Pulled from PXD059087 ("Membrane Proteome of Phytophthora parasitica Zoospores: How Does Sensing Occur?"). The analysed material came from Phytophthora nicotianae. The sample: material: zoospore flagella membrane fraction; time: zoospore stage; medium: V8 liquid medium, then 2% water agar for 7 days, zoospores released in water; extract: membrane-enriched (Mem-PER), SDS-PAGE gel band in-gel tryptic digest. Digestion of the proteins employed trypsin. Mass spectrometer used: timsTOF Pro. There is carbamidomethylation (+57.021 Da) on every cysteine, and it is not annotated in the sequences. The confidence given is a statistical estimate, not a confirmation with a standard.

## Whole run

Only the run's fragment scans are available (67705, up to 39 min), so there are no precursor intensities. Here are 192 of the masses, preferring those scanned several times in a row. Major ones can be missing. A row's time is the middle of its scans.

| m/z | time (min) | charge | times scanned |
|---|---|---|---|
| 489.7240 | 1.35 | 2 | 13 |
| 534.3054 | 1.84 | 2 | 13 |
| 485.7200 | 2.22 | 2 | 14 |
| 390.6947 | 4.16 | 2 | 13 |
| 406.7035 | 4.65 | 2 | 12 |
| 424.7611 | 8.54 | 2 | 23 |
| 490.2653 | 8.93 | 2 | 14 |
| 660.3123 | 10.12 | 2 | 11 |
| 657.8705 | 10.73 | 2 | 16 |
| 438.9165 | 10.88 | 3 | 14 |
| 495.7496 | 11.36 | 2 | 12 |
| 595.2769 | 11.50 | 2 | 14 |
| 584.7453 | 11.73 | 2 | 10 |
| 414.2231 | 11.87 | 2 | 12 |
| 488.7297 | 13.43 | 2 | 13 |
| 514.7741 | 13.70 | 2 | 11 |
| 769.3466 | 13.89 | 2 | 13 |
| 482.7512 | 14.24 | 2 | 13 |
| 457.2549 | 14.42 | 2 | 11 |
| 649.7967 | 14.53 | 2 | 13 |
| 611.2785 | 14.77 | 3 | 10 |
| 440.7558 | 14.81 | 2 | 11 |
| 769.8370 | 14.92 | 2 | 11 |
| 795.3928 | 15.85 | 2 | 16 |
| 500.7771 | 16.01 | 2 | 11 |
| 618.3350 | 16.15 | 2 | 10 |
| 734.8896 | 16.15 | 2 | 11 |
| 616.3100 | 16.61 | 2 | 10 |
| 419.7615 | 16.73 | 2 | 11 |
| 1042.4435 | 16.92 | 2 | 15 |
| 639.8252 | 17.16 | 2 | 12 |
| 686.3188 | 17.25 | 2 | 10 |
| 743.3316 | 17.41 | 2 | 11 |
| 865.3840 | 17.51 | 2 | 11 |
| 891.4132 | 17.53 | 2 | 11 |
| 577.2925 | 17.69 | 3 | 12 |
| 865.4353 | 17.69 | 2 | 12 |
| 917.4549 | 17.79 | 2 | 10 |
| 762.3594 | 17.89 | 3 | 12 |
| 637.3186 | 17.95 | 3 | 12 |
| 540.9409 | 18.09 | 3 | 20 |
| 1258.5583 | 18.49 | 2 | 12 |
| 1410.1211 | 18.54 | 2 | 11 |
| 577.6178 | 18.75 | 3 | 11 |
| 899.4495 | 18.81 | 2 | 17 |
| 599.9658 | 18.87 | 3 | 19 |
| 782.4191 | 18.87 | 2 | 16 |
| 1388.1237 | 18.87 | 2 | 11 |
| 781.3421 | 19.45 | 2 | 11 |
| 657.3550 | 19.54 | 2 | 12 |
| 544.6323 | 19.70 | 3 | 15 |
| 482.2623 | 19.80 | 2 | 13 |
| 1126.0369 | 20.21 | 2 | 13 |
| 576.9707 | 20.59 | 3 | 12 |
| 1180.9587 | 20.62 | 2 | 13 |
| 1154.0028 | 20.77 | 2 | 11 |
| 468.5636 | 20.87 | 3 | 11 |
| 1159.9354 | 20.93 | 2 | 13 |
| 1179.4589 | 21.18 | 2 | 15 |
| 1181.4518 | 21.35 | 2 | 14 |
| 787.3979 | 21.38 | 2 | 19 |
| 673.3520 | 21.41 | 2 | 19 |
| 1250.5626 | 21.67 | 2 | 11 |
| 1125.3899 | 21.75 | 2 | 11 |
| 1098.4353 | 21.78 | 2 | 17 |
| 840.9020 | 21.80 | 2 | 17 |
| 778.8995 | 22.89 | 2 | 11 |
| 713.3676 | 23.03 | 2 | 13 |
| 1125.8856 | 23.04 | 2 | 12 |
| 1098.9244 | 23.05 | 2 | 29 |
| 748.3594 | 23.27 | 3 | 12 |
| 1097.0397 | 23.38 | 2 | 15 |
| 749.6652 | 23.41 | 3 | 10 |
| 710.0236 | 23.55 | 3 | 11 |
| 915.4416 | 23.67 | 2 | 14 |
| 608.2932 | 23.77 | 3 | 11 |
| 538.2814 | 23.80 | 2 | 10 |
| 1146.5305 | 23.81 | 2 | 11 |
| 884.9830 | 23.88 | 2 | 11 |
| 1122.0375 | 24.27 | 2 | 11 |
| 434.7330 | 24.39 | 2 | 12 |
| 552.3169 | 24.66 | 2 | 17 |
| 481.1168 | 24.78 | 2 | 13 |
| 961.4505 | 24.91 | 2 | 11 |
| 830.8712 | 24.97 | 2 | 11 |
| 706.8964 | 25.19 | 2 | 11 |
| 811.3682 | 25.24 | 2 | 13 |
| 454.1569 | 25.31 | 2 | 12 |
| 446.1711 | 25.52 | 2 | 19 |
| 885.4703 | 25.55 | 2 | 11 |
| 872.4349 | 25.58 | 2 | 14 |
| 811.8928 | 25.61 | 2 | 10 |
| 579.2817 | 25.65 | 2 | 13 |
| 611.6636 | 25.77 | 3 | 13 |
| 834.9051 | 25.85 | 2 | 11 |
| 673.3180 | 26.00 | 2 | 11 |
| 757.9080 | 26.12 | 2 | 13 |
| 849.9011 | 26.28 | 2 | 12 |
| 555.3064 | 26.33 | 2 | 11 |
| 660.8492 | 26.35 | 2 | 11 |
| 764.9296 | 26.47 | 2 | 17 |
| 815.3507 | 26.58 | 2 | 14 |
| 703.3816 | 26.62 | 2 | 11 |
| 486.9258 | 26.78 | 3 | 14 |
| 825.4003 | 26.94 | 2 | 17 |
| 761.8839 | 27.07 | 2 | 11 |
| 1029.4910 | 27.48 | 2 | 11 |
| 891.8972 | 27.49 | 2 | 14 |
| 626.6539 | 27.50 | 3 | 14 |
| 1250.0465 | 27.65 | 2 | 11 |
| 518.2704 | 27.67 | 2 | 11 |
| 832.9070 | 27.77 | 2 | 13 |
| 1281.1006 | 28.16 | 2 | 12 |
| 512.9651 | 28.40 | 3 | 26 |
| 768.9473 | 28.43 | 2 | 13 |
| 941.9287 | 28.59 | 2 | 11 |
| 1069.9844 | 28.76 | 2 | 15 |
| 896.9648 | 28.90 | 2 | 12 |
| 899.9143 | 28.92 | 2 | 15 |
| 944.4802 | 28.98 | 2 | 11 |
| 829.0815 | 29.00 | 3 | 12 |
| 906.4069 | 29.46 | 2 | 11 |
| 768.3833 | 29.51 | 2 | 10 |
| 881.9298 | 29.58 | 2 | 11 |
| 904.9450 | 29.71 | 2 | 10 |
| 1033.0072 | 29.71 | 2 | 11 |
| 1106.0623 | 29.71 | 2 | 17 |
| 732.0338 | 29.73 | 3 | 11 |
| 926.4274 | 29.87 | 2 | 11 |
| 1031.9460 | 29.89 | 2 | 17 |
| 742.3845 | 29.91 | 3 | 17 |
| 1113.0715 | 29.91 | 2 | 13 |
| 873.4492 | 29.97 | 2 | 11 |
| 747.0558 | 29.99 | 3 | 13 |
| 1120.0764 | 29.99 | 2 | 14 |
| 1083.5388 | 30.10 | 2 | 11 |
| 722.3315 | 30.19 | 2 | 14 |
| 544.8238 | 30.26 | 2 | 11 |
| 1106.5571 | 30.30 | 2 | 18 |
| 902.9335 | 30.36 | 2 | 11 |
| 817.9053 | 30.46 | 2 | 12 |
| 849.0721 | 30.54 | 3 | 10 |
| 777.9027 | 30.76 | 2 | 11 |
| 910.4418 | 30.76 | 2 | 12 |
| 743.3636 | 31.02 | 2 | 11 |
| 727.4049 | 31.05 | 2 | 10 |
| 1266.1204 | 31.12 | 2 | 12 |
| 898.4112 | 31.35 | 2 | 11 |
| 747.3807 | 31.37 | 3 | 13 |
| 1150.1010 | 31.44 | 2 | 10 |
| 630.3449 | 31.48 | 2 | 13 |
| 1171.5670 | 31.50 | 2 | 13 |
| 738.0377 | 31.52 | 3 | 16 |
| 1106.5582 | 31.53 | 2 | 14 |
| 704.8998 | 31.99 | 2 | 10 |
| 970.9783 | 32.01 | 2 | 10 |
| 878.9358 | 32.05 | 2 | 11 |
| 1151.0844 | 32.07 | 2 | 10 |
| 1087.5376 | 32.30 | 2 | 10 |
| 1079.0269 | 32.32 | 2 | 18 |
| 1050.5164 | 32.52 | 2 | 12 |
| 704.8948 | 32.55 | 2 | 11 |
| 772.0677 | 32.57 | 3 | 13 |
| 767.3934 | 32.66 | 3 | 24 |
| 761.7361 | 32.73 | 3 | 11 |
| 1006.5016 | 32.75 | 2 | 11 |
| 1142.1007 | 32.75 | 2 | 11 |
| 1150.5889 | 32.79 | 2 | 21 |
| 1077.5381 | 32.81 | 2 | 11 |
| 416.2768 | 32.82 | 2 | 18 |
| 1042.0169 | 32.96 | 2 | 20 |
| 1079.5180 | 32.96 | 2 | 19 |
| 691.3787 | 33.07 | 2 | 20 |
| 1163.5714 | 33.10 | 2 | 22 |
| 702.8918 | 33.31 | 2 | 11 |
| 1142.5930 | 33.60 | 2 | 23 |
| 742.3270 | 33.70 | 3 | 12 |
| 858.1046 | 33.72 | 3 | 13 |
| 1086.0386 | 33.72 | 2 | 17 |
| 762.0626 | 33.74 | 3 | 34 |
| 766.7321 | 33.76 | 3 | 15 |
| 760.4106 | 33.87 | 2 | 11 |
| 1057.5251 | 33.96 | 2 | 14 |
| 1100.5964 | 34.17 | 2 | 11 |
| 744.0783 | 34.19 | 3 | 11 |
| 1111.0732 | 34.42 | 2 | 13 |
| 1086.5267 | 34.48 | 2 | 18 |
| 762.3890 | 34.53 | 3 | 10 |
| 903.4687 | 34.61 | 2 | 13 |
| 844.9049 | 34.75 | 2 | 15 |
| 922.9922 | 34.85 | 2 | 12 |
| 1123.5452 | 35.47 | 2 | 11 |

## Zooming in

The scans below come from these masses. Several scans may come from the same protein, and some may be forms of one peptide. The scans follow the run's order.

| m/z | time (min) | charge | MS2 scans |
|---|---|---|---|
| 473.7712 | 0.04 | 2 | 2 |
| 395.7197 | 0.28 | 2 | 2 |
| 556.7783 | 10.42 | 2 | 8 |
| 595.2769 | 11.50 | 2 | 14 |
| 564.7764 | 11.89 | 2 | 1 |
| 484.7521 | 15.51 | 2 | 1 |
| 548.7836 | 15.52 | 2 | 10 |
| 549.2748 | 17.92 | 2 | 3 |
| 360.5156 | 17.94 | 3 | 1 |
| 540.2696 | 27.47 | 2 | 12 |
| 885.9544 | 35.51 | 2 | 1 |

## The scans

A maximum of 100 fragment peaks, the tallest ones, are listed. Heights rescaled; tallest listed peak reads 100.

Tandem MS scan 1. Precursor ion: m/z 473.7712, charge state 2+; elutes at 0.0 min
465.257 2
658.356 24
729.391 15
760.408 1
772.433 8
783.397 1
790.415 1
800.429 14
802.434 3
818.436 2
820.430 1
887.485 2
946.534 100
Peptide candidates:
1) RVVSTDAAK (confidence 98%)
Protein: Ras GTP-binding protein YPT1 (AM587_10017459, W2MVW7)
Labelled peaks:
ion	m/z
precursor-NH3++	465.257
b6	658.356
b7	729.391
y8-H2O	772.433
b8-NH3	783.397
y8	790.415
b8	800.429
precursor	946.534

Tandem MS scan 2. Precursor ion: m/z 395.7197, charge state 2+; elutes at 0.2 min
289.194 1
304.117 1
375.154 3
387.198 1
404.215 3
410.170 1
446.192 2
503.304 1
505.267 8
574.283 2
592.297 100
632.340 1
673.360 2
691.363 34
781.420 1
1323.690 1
Peptide candidates:
1) VVSTDAAK (confidence 99%)
Protein: Ras GTP-binding protein YPT1 (AM587_10017459, W2MVW7)
Labelled peaks:
ion	m/z
int. STDA	375.154
precursor-NH3++	387.198
y4	404.215
y5	505.267
y6-H2O	574.283
y6	592.297
y7-H2O	673.360
y7	691.363

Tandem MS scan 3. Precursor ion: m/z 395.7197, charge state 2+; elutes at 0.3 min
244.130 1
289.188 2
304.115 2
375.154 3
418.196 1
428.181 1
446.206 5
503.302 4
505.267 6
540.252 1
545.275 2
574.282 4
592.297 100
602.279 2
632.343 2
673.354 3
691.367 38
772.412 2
The same precursor as scan 2 and at about the same time. The peaks in common include that scan's y5, y6 and y7.
Peptide candidates:
1) VVSTDAAK (confidence 99%)
Protein: Ras GTP-binding protein YPT1 (AM587_10017459, W2MVW7)
Labelled peaks:
ion	m/z
y5-H2O++	244.130
y3	289.188
int. STD	304.115
int. STDA	375.154
y5	505.267
y6-H2O	574.282
y6	592.297
y7-H2O	673.354
y7	691.367

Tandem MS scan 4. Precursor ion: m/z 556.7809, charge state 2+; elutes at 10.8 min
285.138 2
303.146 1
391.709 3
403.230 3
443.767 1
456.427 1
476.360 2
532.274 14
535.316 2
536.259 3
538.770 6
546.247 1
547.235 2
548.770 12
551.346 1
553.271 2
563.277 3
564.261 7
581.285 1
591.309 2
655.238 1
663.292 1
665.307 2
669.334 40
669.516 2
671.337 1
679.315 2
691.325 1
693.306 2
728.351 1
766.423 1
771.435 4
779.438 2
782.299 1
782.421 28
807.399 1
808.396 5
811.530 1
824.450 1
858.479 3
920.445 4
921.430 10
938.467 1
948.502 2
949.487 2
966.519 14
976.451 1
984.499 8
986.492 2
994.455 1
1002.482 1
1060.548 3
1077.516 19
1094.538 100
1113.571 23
Peptide candidates:
1) QW(ox)LHEIDR (confidence 90%)
Protein: Ras GTP-binding protein YPT1 (AM587_10017459, W2MVW7)
Labelled peaks:
ion	m/z
a2	303.146
y6++	391.709
y3	403.230
y4	532.274
b4-H2O	563.277
b4-NH3	564.261
b4	581.285
y5	669.334
b5-NH3	693.306
y6	782.421
y7	984.499

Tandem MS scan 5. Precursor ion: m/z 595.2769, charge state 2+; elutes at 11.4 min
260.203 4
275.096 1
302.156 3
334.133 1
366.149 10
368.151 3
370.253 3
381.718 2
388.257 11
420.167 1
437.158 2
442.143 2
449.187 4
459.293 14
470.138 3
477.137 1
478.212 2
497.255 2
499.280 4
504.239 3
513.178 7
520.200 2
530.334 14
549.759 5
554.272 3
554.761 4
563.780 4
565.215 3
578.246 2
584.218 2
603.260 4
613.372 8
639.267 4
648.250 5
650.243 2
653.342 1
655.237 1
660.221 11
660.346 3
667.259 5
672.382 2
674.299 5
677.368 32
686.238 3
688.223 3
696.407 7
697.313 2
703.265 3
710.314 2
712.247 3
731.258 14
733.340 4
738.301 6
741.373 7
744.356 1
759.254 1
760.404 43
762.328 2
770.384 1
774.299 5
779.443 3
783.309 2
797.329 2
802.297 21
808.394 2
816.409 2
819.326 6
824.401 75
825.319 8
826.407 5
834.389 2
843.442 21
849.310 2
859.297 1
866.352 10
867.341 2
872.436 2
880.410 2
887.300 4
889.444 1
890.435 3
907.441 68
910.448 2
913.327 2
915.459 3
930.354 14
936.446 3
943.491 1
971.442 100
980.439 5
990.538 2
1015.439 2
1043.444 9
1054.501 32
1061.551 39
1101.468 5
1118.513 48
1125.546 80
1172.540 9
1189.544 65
Peptide candidates:
1) AFMM(diox)M(ox)AAQIK (confidence 80%)
2) AFM(diox)MM(ox)AAQIK (confidence 10%)
Protein: Ras GTP-binding protein YPT1 (AM587_10017459, W2MVW7)
Labelled peaks for the leading candidate:
ion	m/z
y3	388.257
y4	459.293
y5	530.334
y6-CH4SO	613.372
b5	660.221
y6-NH3	660.346
b6-CH4SO	667.259
y6	677.368
a6	703.265
b6	731.258
b7-CH4SO	738.301
a7	774.299
b7	802.297
b8-CH4SO	866.352
y8-CH4SO	907.441
b8-NH3	913.327
b8	930.354
y8	971.442
a9	1015.439
b9	1043.444
y9-NH3	1101.468
y9	1118.513
precursor	1189.544

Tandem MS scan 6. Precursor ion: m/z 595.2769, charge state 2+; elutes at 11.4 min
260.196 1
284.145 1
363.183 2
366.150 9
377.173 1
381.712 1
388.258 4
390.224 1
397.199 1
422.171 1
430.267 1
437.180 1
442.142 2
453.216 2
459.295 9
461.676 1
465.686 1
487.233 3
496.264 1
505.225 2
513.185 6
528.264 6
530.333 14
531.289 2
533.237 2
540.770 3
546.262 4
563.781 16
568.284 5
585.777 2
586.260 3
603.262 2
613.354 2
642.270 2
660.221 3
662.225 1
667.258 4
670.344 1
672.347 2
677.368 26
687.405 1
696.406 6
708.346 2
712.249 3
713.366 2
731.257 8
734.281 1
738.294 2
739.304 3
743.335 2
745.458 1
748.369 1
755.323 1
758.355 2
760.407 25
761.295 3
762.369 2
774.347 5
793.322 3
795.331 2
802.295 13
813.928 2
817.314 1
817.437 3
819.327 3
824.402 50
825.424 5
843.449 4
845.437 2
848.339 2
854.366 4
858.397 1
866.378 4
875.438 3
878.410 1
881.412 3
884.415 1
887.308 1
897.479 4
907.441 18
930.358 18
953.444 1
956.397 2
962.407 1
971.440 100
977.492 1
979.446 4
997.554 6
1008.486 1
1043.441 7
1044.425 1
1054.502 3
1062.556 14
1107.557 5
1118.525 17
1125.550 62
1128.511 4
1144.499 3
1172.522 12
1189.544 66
Peptide candidates:
1) AFM(ox)MM(diox)AAQIK (confidence 50%)
2) AFMM(diox)M(ox)AAQIK (confidence 25%)
3) AFM(ox)M(diox)MAAQIK (confidence 10%)
Protein: Ras GTP-binding protein YPT1 (AM587_10017459, W2MVW7)
Labelled peaks for the leading candidate:
ion	m/z
y2	260.196
b3	366.150
y3	388.258
y4	459.295
y5	530.333
b5	660.221
b6-CH4SO	667.258
b6	731.257
b7-CH4SO	738.294
b7	802.295
y7	824.402
y8-CH4SO	907.441
b8	930.358
y8	971.440
b9-CH4SO	979.446
b9	1043.441
precursor	1189.544

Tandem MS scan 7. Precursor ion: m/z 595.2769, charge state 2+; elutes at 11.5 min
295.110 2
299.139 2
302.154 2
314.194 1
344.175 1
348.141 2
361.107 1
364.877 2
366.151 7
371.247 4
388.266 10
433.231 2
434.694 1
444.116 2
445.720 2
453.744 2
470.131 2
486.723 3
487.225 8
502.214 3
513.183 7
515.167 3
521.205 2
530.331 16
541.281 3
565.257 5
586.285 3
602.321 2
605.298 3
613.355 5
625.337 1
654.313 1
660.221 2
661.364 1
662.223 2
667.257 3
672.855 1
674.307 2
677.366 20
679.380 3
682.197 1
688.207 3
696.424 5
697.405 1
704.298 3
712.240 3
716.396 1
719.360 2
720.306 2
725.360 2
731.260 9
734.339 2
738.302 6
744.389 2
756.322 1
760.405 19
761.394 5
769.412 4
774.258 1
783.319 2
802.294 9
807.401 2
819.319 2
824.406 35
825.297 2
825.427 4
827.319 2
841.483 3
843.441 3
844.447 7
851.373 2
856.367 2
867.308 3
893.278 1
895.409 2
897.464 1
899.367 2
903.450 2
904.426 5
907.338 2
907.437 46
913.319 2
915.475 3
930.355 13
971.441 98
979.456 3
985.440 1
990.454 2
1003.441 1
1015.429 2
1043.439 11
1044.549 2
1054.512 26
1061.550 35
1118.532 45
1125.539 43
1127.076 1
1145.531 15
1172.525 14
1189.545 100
Peptide candidates:
1) AFM(ox)MM(diox)AAQIK (confidence 40%)
2) AFM(ox)M(diox)MAAQIK (confidence 40%)
3) AFMM(diox)M(ox)AAQIK (confidence 5%)
Protein: Ras GTP-binding protein YPT1 (AM587_10017459, W2MVW7)
Labelled peaks for the leading candidate:
ion	m/z
b3-H2O	348.141
b3	366.151
y5	530.331
b5	660.221
b6-CH4SO	667.257
b6	731.260
b7-CH4SO	738.302
b7	802.294
y7	824.406
y8-CH4SO	907.437
b8-NH3	913.319
b8	930.355
y8	971.441
b9	1043.439
y9-CH4SO	1054.512
precursor	1189.545

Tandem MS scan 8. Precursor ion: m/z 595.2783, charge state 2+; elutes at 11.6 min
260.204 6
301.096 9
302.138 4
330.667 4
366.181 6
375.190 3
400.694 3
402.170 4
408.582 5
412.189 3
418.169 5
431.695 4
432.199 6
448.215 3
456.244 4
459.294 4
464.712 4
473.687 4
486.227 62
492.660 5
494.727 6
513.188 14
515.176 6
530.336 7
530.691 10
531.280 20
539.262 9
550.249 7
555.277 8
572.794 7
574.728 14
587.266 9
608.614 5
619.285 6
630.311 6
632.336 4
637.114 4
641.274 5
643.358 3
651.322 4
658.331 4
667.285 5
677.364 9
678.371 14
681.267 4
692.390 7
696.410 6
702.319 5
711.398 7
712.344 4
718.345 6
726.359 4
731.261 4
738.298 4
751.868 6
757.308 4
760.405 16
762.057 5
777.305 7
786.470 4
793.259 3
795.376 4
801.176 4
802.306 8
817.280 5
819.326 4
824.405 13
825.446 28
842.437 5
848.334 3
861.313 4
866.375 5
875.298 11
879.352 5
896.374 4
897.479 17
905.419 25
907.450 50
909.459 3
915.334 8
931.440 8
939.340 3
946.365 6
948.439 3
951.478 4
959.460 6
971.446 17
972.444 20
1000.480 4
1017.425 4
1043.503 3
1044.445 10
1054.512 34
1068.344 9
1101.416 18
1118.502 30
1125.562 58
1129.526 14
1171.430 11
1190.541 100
Peptide candidates:
1) AFMM(diox)M(ox)AAQIK (confidence 80%)
2) AFM(diox)MM(ox)AAQIK (confidence 10%)
Protein: Ras GTP-binding protein YPT1 (AM587_10017459, W2MVW7)
Labelled peaks for the leading candidate:
ion	m/z
y2	260.204
y7-NH3++	412.189
y4	459.294
y8++	486.227
b4	513.188
y5	530.336
y6	677.364
b6	731.261
b7-CH4SO	738.298
b7	802.306
y8-CH4SO	907.450
y8	971.446
y8 isotope	972.444
y9-CH4SO	1054.512
y9	1118.502

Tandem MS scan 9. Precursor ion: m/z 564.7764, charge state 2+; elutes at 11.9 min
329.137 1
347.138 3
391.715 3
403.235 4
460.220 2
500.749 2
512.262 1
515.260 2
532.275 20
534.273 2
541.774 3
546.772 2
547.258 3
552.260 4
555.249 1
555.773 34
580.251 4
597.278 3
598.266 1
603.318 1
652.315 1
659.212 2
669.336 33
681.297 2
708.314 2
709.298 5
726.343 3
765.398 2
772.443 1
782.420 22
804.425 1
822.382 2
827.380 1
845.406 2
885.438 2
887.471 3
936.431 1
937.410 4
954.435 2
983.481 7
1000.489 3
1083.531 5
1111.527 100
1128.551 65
Relative to scan 4, this peptide measures about 15.99 Da heavier. The peaks in common include that scan's y3, y4, y5, y6 and y6++. Shifted by that mass: that scan's b4 to 597.278, y7 to 1000.489.
Peptide candidates:
1) QW(diox)LHEIDR (confidence 90%)
Protein: Ras GTP-binding protein YPT1 (AM587_10017459, W2MVW7)
Labelled peaks:
ion	m/z
b2	347.138
y6++	391.715
y3	403.235
b3	460.220
y7++	500.749
y4	532.275
precursor-H2O++	555.773
b4-NH3	580.251
b4	597.278
int. W(diox)LHE	598.266
y5-NH3	652.315
y5	669.336
b5-H2O	708.314
b5-NH3	709.298
y6-NH3	765.398
y6	782.420
b6-NH3	822.382
b7-H2O	936.431
b7-NH3	937.410
b7	954.435
y7	1000.489
precursor	1128.551

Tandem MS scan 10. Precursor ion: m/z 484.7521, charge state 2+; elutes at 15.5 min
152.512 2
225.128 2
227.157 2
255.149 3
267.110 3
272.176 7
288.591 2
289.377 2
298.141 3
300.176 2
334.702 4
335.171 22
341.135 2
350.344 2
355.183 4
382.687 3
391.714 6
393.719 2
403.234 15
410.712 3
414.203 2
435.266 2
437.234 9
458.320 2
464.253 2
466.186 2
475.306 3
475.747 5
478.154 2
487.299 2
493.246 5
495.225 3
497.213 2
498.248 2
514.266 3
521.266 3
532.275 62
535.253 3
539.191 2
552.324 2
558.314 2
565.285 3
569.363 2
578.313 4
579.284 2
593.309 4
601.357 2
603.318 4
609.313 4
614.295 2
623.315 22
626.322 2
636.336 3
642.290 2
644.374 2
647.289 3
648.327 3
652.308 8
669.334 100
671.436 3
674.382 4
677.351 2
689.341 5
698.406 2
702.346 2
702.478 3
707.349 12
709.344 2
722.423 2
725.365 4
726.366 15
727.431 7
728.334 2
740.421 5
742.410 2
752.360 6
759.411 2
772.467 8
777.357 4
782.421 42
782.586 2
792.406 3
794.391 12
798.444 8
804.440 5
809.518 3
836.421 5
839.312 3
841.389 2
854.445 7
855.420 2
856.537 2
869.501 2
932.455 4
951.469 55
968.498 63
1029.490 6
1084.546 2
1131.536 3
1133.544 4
Relative to scan 4, this peptide measures about 144.06 Da lighter. The peaks in common include scan 4's y3, y4, y5, y6 and y6++. Shifted by that mass: scan 4's b4 to 437.234 (b3 here).
Peptide candidates:
1) WLHEIDR (confidence 95%)
Protein: Ras GTP-binding protein YPT1 (AM587_10017459, W2MVW7)
Labelled peaks:
ion	m/z
int. HE	267.110
a2	272.176
b2	300.176
y5++	335.171
y6++	391.714
y3	403.234
b3	437.234
precursor-H2O++	475.747
int. HEID	495.225
y4-H2O	514.266
y4	532.275
y5-NH3	652.308
y5	669.334
y6	782.421
b6	794.391
precursor	968.498

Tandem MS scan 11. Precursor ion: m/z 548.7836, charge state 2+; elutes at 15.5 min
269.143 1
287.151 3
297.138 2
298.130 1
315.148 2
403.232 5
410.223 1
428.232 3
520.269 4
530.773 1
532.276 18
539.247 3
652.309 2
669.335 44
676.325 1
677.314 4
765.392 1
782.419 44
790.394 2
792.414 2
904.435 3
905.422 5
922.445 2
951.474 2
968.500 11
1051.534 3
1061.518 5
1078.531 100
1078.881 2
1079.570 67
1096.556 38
Compared with scan 4, this peptide measures about 15.99 Da lighter. Shared peaks include scan 4's y3, y4, y5 and y6. Moved by the same mass: scan 4's y7 to 968.500.
Peptide candidates:
1) QWLHEIDR (confidence 99%)
Protein: Ras GTP-binding protein YPT1 (AM587_10017459, W2MVW7)
Labelled peaks:
ion	m/z
a2	287.151
b2-H2O	297.138
b2	315.148
y3	403.232
b3-H2O	410.223
b3	428.232
y4	532.276
y5-NH3	652.309
y5	669.335
b5-H2O	676.325
b5-NH3	677.314
y6-NH3	765.392
y6	782.419
b6-NH3	790.394
b7-H2O	904.435
b7-NH3	905.422
b7	922.445
y7-NH3	951.474
y7	968.500
precursor	1096.556

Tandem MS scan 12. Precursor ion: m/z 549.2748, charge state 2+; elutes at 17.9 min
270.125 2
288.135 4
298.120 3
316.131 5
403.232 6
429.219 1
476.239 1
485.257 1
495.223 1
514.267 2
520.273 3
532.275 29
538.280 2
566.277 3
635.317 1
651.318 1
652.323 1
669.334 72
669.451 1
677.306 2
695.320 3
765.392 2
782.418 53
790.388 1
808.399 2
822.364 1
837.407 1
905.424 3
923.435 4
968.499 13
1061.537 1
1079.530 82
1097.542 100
Compared with scan 11, this peptide measures about 0.98 Da heavier. Shared peaks include scan 11's y3, y4, y5, y6 and y7. Moved by the same mass: that scan's b2 to 316.131, b3 to 429.219, b7 to 923.435.
Peptide candidates:
1) Q(deam)WLHEIDR (confidence 99%)
Protein: Ras GTP-binding protein YPT1 (AM587_10017459, W2MVW7)
Labelled peaks:
ion	m/z
a2	288.135
b2-H2O	298.120
b2	316.131
y3	403.232
b3	429.219
y7-NH3++	476.239
int. HEID	495.223
y4-H2O	514.267
y4	532.275
a4	538.280
b4	566.277
y5-H2O	651.318
y5	669.334
b5-H2O	677.306
b5	695.320
y6-NH3	765.392
y6	782.418
b6-H2O	790.388
b6	808.399
b7-H2O	905.424
b7	923.435
y7	968.499
precursor	1097.542

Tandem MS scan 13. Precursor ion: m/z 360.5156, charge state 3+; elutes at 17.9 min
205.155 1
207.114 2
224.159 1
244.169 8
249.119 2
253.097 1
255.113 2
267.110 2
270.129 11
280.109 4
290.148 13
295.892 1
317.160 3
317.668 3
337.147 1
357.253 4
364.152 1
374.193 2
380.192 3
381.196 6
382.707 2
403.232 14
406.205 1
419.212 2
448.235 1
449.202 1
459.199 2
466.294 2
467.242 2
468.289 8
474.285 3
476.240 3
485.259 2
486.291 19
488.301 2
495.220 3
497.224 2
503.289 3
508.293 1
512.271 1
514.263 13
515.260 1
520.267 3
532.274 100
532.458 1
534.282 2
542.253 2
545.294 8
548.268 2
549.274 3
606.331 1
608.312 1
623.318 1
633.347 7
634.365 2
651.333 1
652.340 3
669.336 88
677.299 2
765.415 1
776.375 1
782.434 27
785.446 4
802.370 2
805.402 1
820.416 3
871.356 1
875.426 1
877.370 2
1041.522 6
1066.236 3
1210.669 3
Against scan 11, the neutral mass is about 17.03 Da lighter. Shared peaks include scan 11's y3, y4 and y5.
Peptide candidates:
1) (pyro)-QWLHEIDR (confidence 98%)
Protein: Ras GTP-binding protein YPT1 (AM587_10017459, W2MVW7)
Labelled peaks:
ion	m/z
int. HE	267.110
a2	270.129
b2-H2O	280.109
y2	290.148
int. LHE	380.192
y6-H2O++	382.707
y3	403.232
y7-NH3++	476.240
int. HEID	495.220
y4-H2O	514.263
a4	520.267
y4	532.274
b4	548.268
y5-H2O	651.333
y5	669.336
b5	677.299

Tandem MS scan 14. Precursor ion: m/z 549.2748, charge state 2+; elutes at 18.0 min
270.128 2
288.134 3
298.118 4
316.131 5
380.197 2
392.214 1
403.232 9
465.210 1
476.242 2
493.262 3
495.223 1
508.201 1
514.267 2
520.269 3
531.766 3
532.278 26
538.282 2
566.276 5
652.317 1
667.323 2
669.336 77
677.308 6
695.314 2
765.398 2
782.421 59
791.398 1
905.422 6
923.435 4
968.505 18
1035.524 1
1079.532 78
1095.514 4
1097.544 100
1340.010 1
Same precursor as scan 12 and at about the same time. Recurring here: scan 12's b4, b5, b7, y3, y4, y5, y6 and y7.
Peptide candidates:
1) Q(deam)WLHEIDR (confidence 99%)
Protein: Ras GTP-binding protein YPT1 (AM587_10017459, W2MVW7)
Labelled peaks:
ion	m/z
a2	288.134
b2-H2O	298.118
b2	316.131
int. LHE	380.197
y3	403.232
y7-NH3++	476.242
int. HEID	495.223
y4-H2O	514.267
y4	532.278
a4	538.282
b4	566.276
y5-NH3	652.317
a5	667.323
y5	669.336
b5-H2O	677.308
b5	695.314
y6-NH3	765.398
y6	782.421
b7-H2O	905.422
b7	923.435
y7	968.505
precursor	1097.544

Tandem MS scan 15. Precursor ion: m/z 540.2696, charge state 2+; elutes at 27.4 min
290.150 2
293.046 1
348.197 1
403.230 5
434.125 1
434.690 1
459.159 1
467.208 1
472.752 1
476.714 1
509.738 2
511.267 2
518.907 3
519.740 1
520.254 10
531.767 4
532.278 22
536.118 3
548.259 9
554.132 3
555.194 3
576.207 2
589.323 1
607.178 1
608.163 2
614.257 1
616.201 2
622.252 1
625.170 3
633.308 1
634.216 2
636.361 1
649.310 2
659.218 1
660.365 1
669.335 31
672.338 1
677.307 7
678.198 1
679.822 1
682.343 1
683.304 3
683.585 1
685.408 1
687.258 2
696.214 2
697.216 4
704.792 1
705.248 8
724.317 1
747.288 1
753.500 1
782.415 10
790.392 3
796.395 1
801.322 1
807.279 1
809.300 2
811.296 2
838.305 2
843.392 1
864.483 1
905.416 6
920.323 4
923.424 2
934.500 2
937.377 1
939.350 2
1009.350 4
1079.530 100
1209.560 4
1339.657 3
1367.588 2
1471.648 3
The same neutral mass as scan 13, at another charge, but 9 min later. Recurring here: that scan's b4, b5, y2, y3, y4 and y5.
Peptide candidates:
1) (pyro)-QWLHEIDR (confidence 99%)
Protein: Ras GTP-binding protein YPT1 (AM587_10017459, W2MVW7)
Labelled peaks:
ion	m/z
y2	290.150
y3	403.230
y4	532.278
b4	548.259
a5	649.310
y5	669.335
b5	677.307
y6	782.415
b6	790.392
b7	905.416
precursor	1079.530

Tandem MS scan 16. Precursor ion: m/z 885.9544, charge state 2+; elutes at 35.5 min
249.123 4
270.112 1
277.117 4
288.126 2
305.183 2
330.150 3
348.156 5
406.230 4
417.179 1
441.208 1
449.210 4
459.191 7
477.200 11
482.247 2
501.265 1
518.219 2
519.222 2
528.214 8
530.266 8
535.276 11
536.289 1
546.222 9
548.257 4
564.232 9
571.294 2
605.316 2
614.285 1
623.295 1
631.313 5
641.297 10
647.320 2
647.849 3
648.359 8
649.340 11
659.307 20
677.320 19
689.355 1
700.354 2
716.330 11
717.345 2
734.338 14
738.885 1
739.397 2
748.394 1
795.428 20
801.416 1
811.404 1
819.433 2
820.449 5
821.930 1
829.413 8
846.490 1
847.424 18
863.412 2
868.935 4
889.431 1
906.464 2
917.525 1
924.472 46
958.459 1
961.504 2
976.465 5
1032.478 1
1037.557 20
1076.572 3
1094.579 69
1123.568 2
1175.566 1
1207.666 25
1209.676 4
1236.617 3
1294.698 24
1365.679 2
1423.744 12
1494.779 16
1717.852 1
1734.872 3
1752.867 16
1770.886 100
Peptide candidates:
1) EFAESLGIEFLETSAK (confidence 99%)
Protein: Ras GTP-binding protein YPT1 (AM587_10017459, W2MVW7)
Labelled peaks:
ion	m/z
a2	249.123
b2	277.117
y3	305.183
b3-H2O	330.150
b3	348.156
y4	406.230
b4-H2O	459.191
b4	477.200
y5	535.276
b5-H2O	546.222
b5	564.232
y12++	647.849
y6	648.359
b6-H2O	659.307
b6	677.320
b7-H2O	716.330
b7	734.338
y14-H2O++	738.885
y7	795.428
a8	819.433
b8-H2O	829.413
b8	847.424
y8-H2O	906.464
y8	924.472
b9-H2O	958.459
b9	976.465
y9	1037.557
y10-H2O	1076.572
y10	1094.579
y11	1207.666
b11	1236.617
y12	1294.698
b12	1365.679
y13	1423.744
y14	1494.779
precursor	1770.886

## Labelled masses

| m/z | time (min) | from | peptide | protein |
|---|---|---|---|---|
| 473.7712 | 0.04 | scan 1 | RVVSTDAAK | Ras GTP-binding protein YPT1 (W2MVW7) |
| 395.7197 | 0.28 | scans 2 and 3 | VVSTDAAK | Ras GTP-binding protein YPT1 (W2MVW7) |
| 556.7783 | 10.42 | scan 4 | QW(ox)LHEIDR | Ras GTP-binding protein YPT1 (W2MVW7) |
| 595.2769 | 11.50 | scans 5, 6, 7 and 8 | AFMM(diox)M(ox)AAQIK (site uncertain) | Ras GTP-binding protein YPT1 (W2MVW7) |
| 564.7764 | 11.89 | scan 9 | QW(diox)LHEIDR | Ras GTP-binding protein YPT1 (W2MVW7) |
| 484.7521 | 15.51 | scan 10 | WLHEIDR | Ras GTP-binding protein YPT1 (W2MVW7) |
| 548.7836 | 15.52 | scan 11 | QWLHEIDR | Ras GTP-binding protein YPT1 (W2MVW7) |
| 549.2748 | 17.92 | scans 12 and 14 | Q(deam)WLHEIDR | Ras GTP-binding protein YPT1 (W2MVW7) |
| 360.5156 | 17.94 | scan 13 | (pyro)-QWLHEIDR | Ras GTP-binding protein YPT1 (W2MVW7) |
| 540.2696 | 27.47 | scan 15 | (pyro)-QWLHEIDR | Ras GTP-binding protein YPT1 (W2MVW7) |
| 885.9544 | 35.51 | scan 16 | EFAESLGIEFLETSAK | Ras GTP-binding protein YPT1 (W2MVW7) |

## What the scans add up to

- Scans 1, 2, 3, 4, 5, 6, 7, 8, 9, 10, 11, 12, 13, 14, 15 and 16: 6 peptides of Ras GTP-binding protein YPT1 (AM587_10017459, W2MVW7). These scans cover residues 101-108, 129-153 and 161-170 of its 201 residues.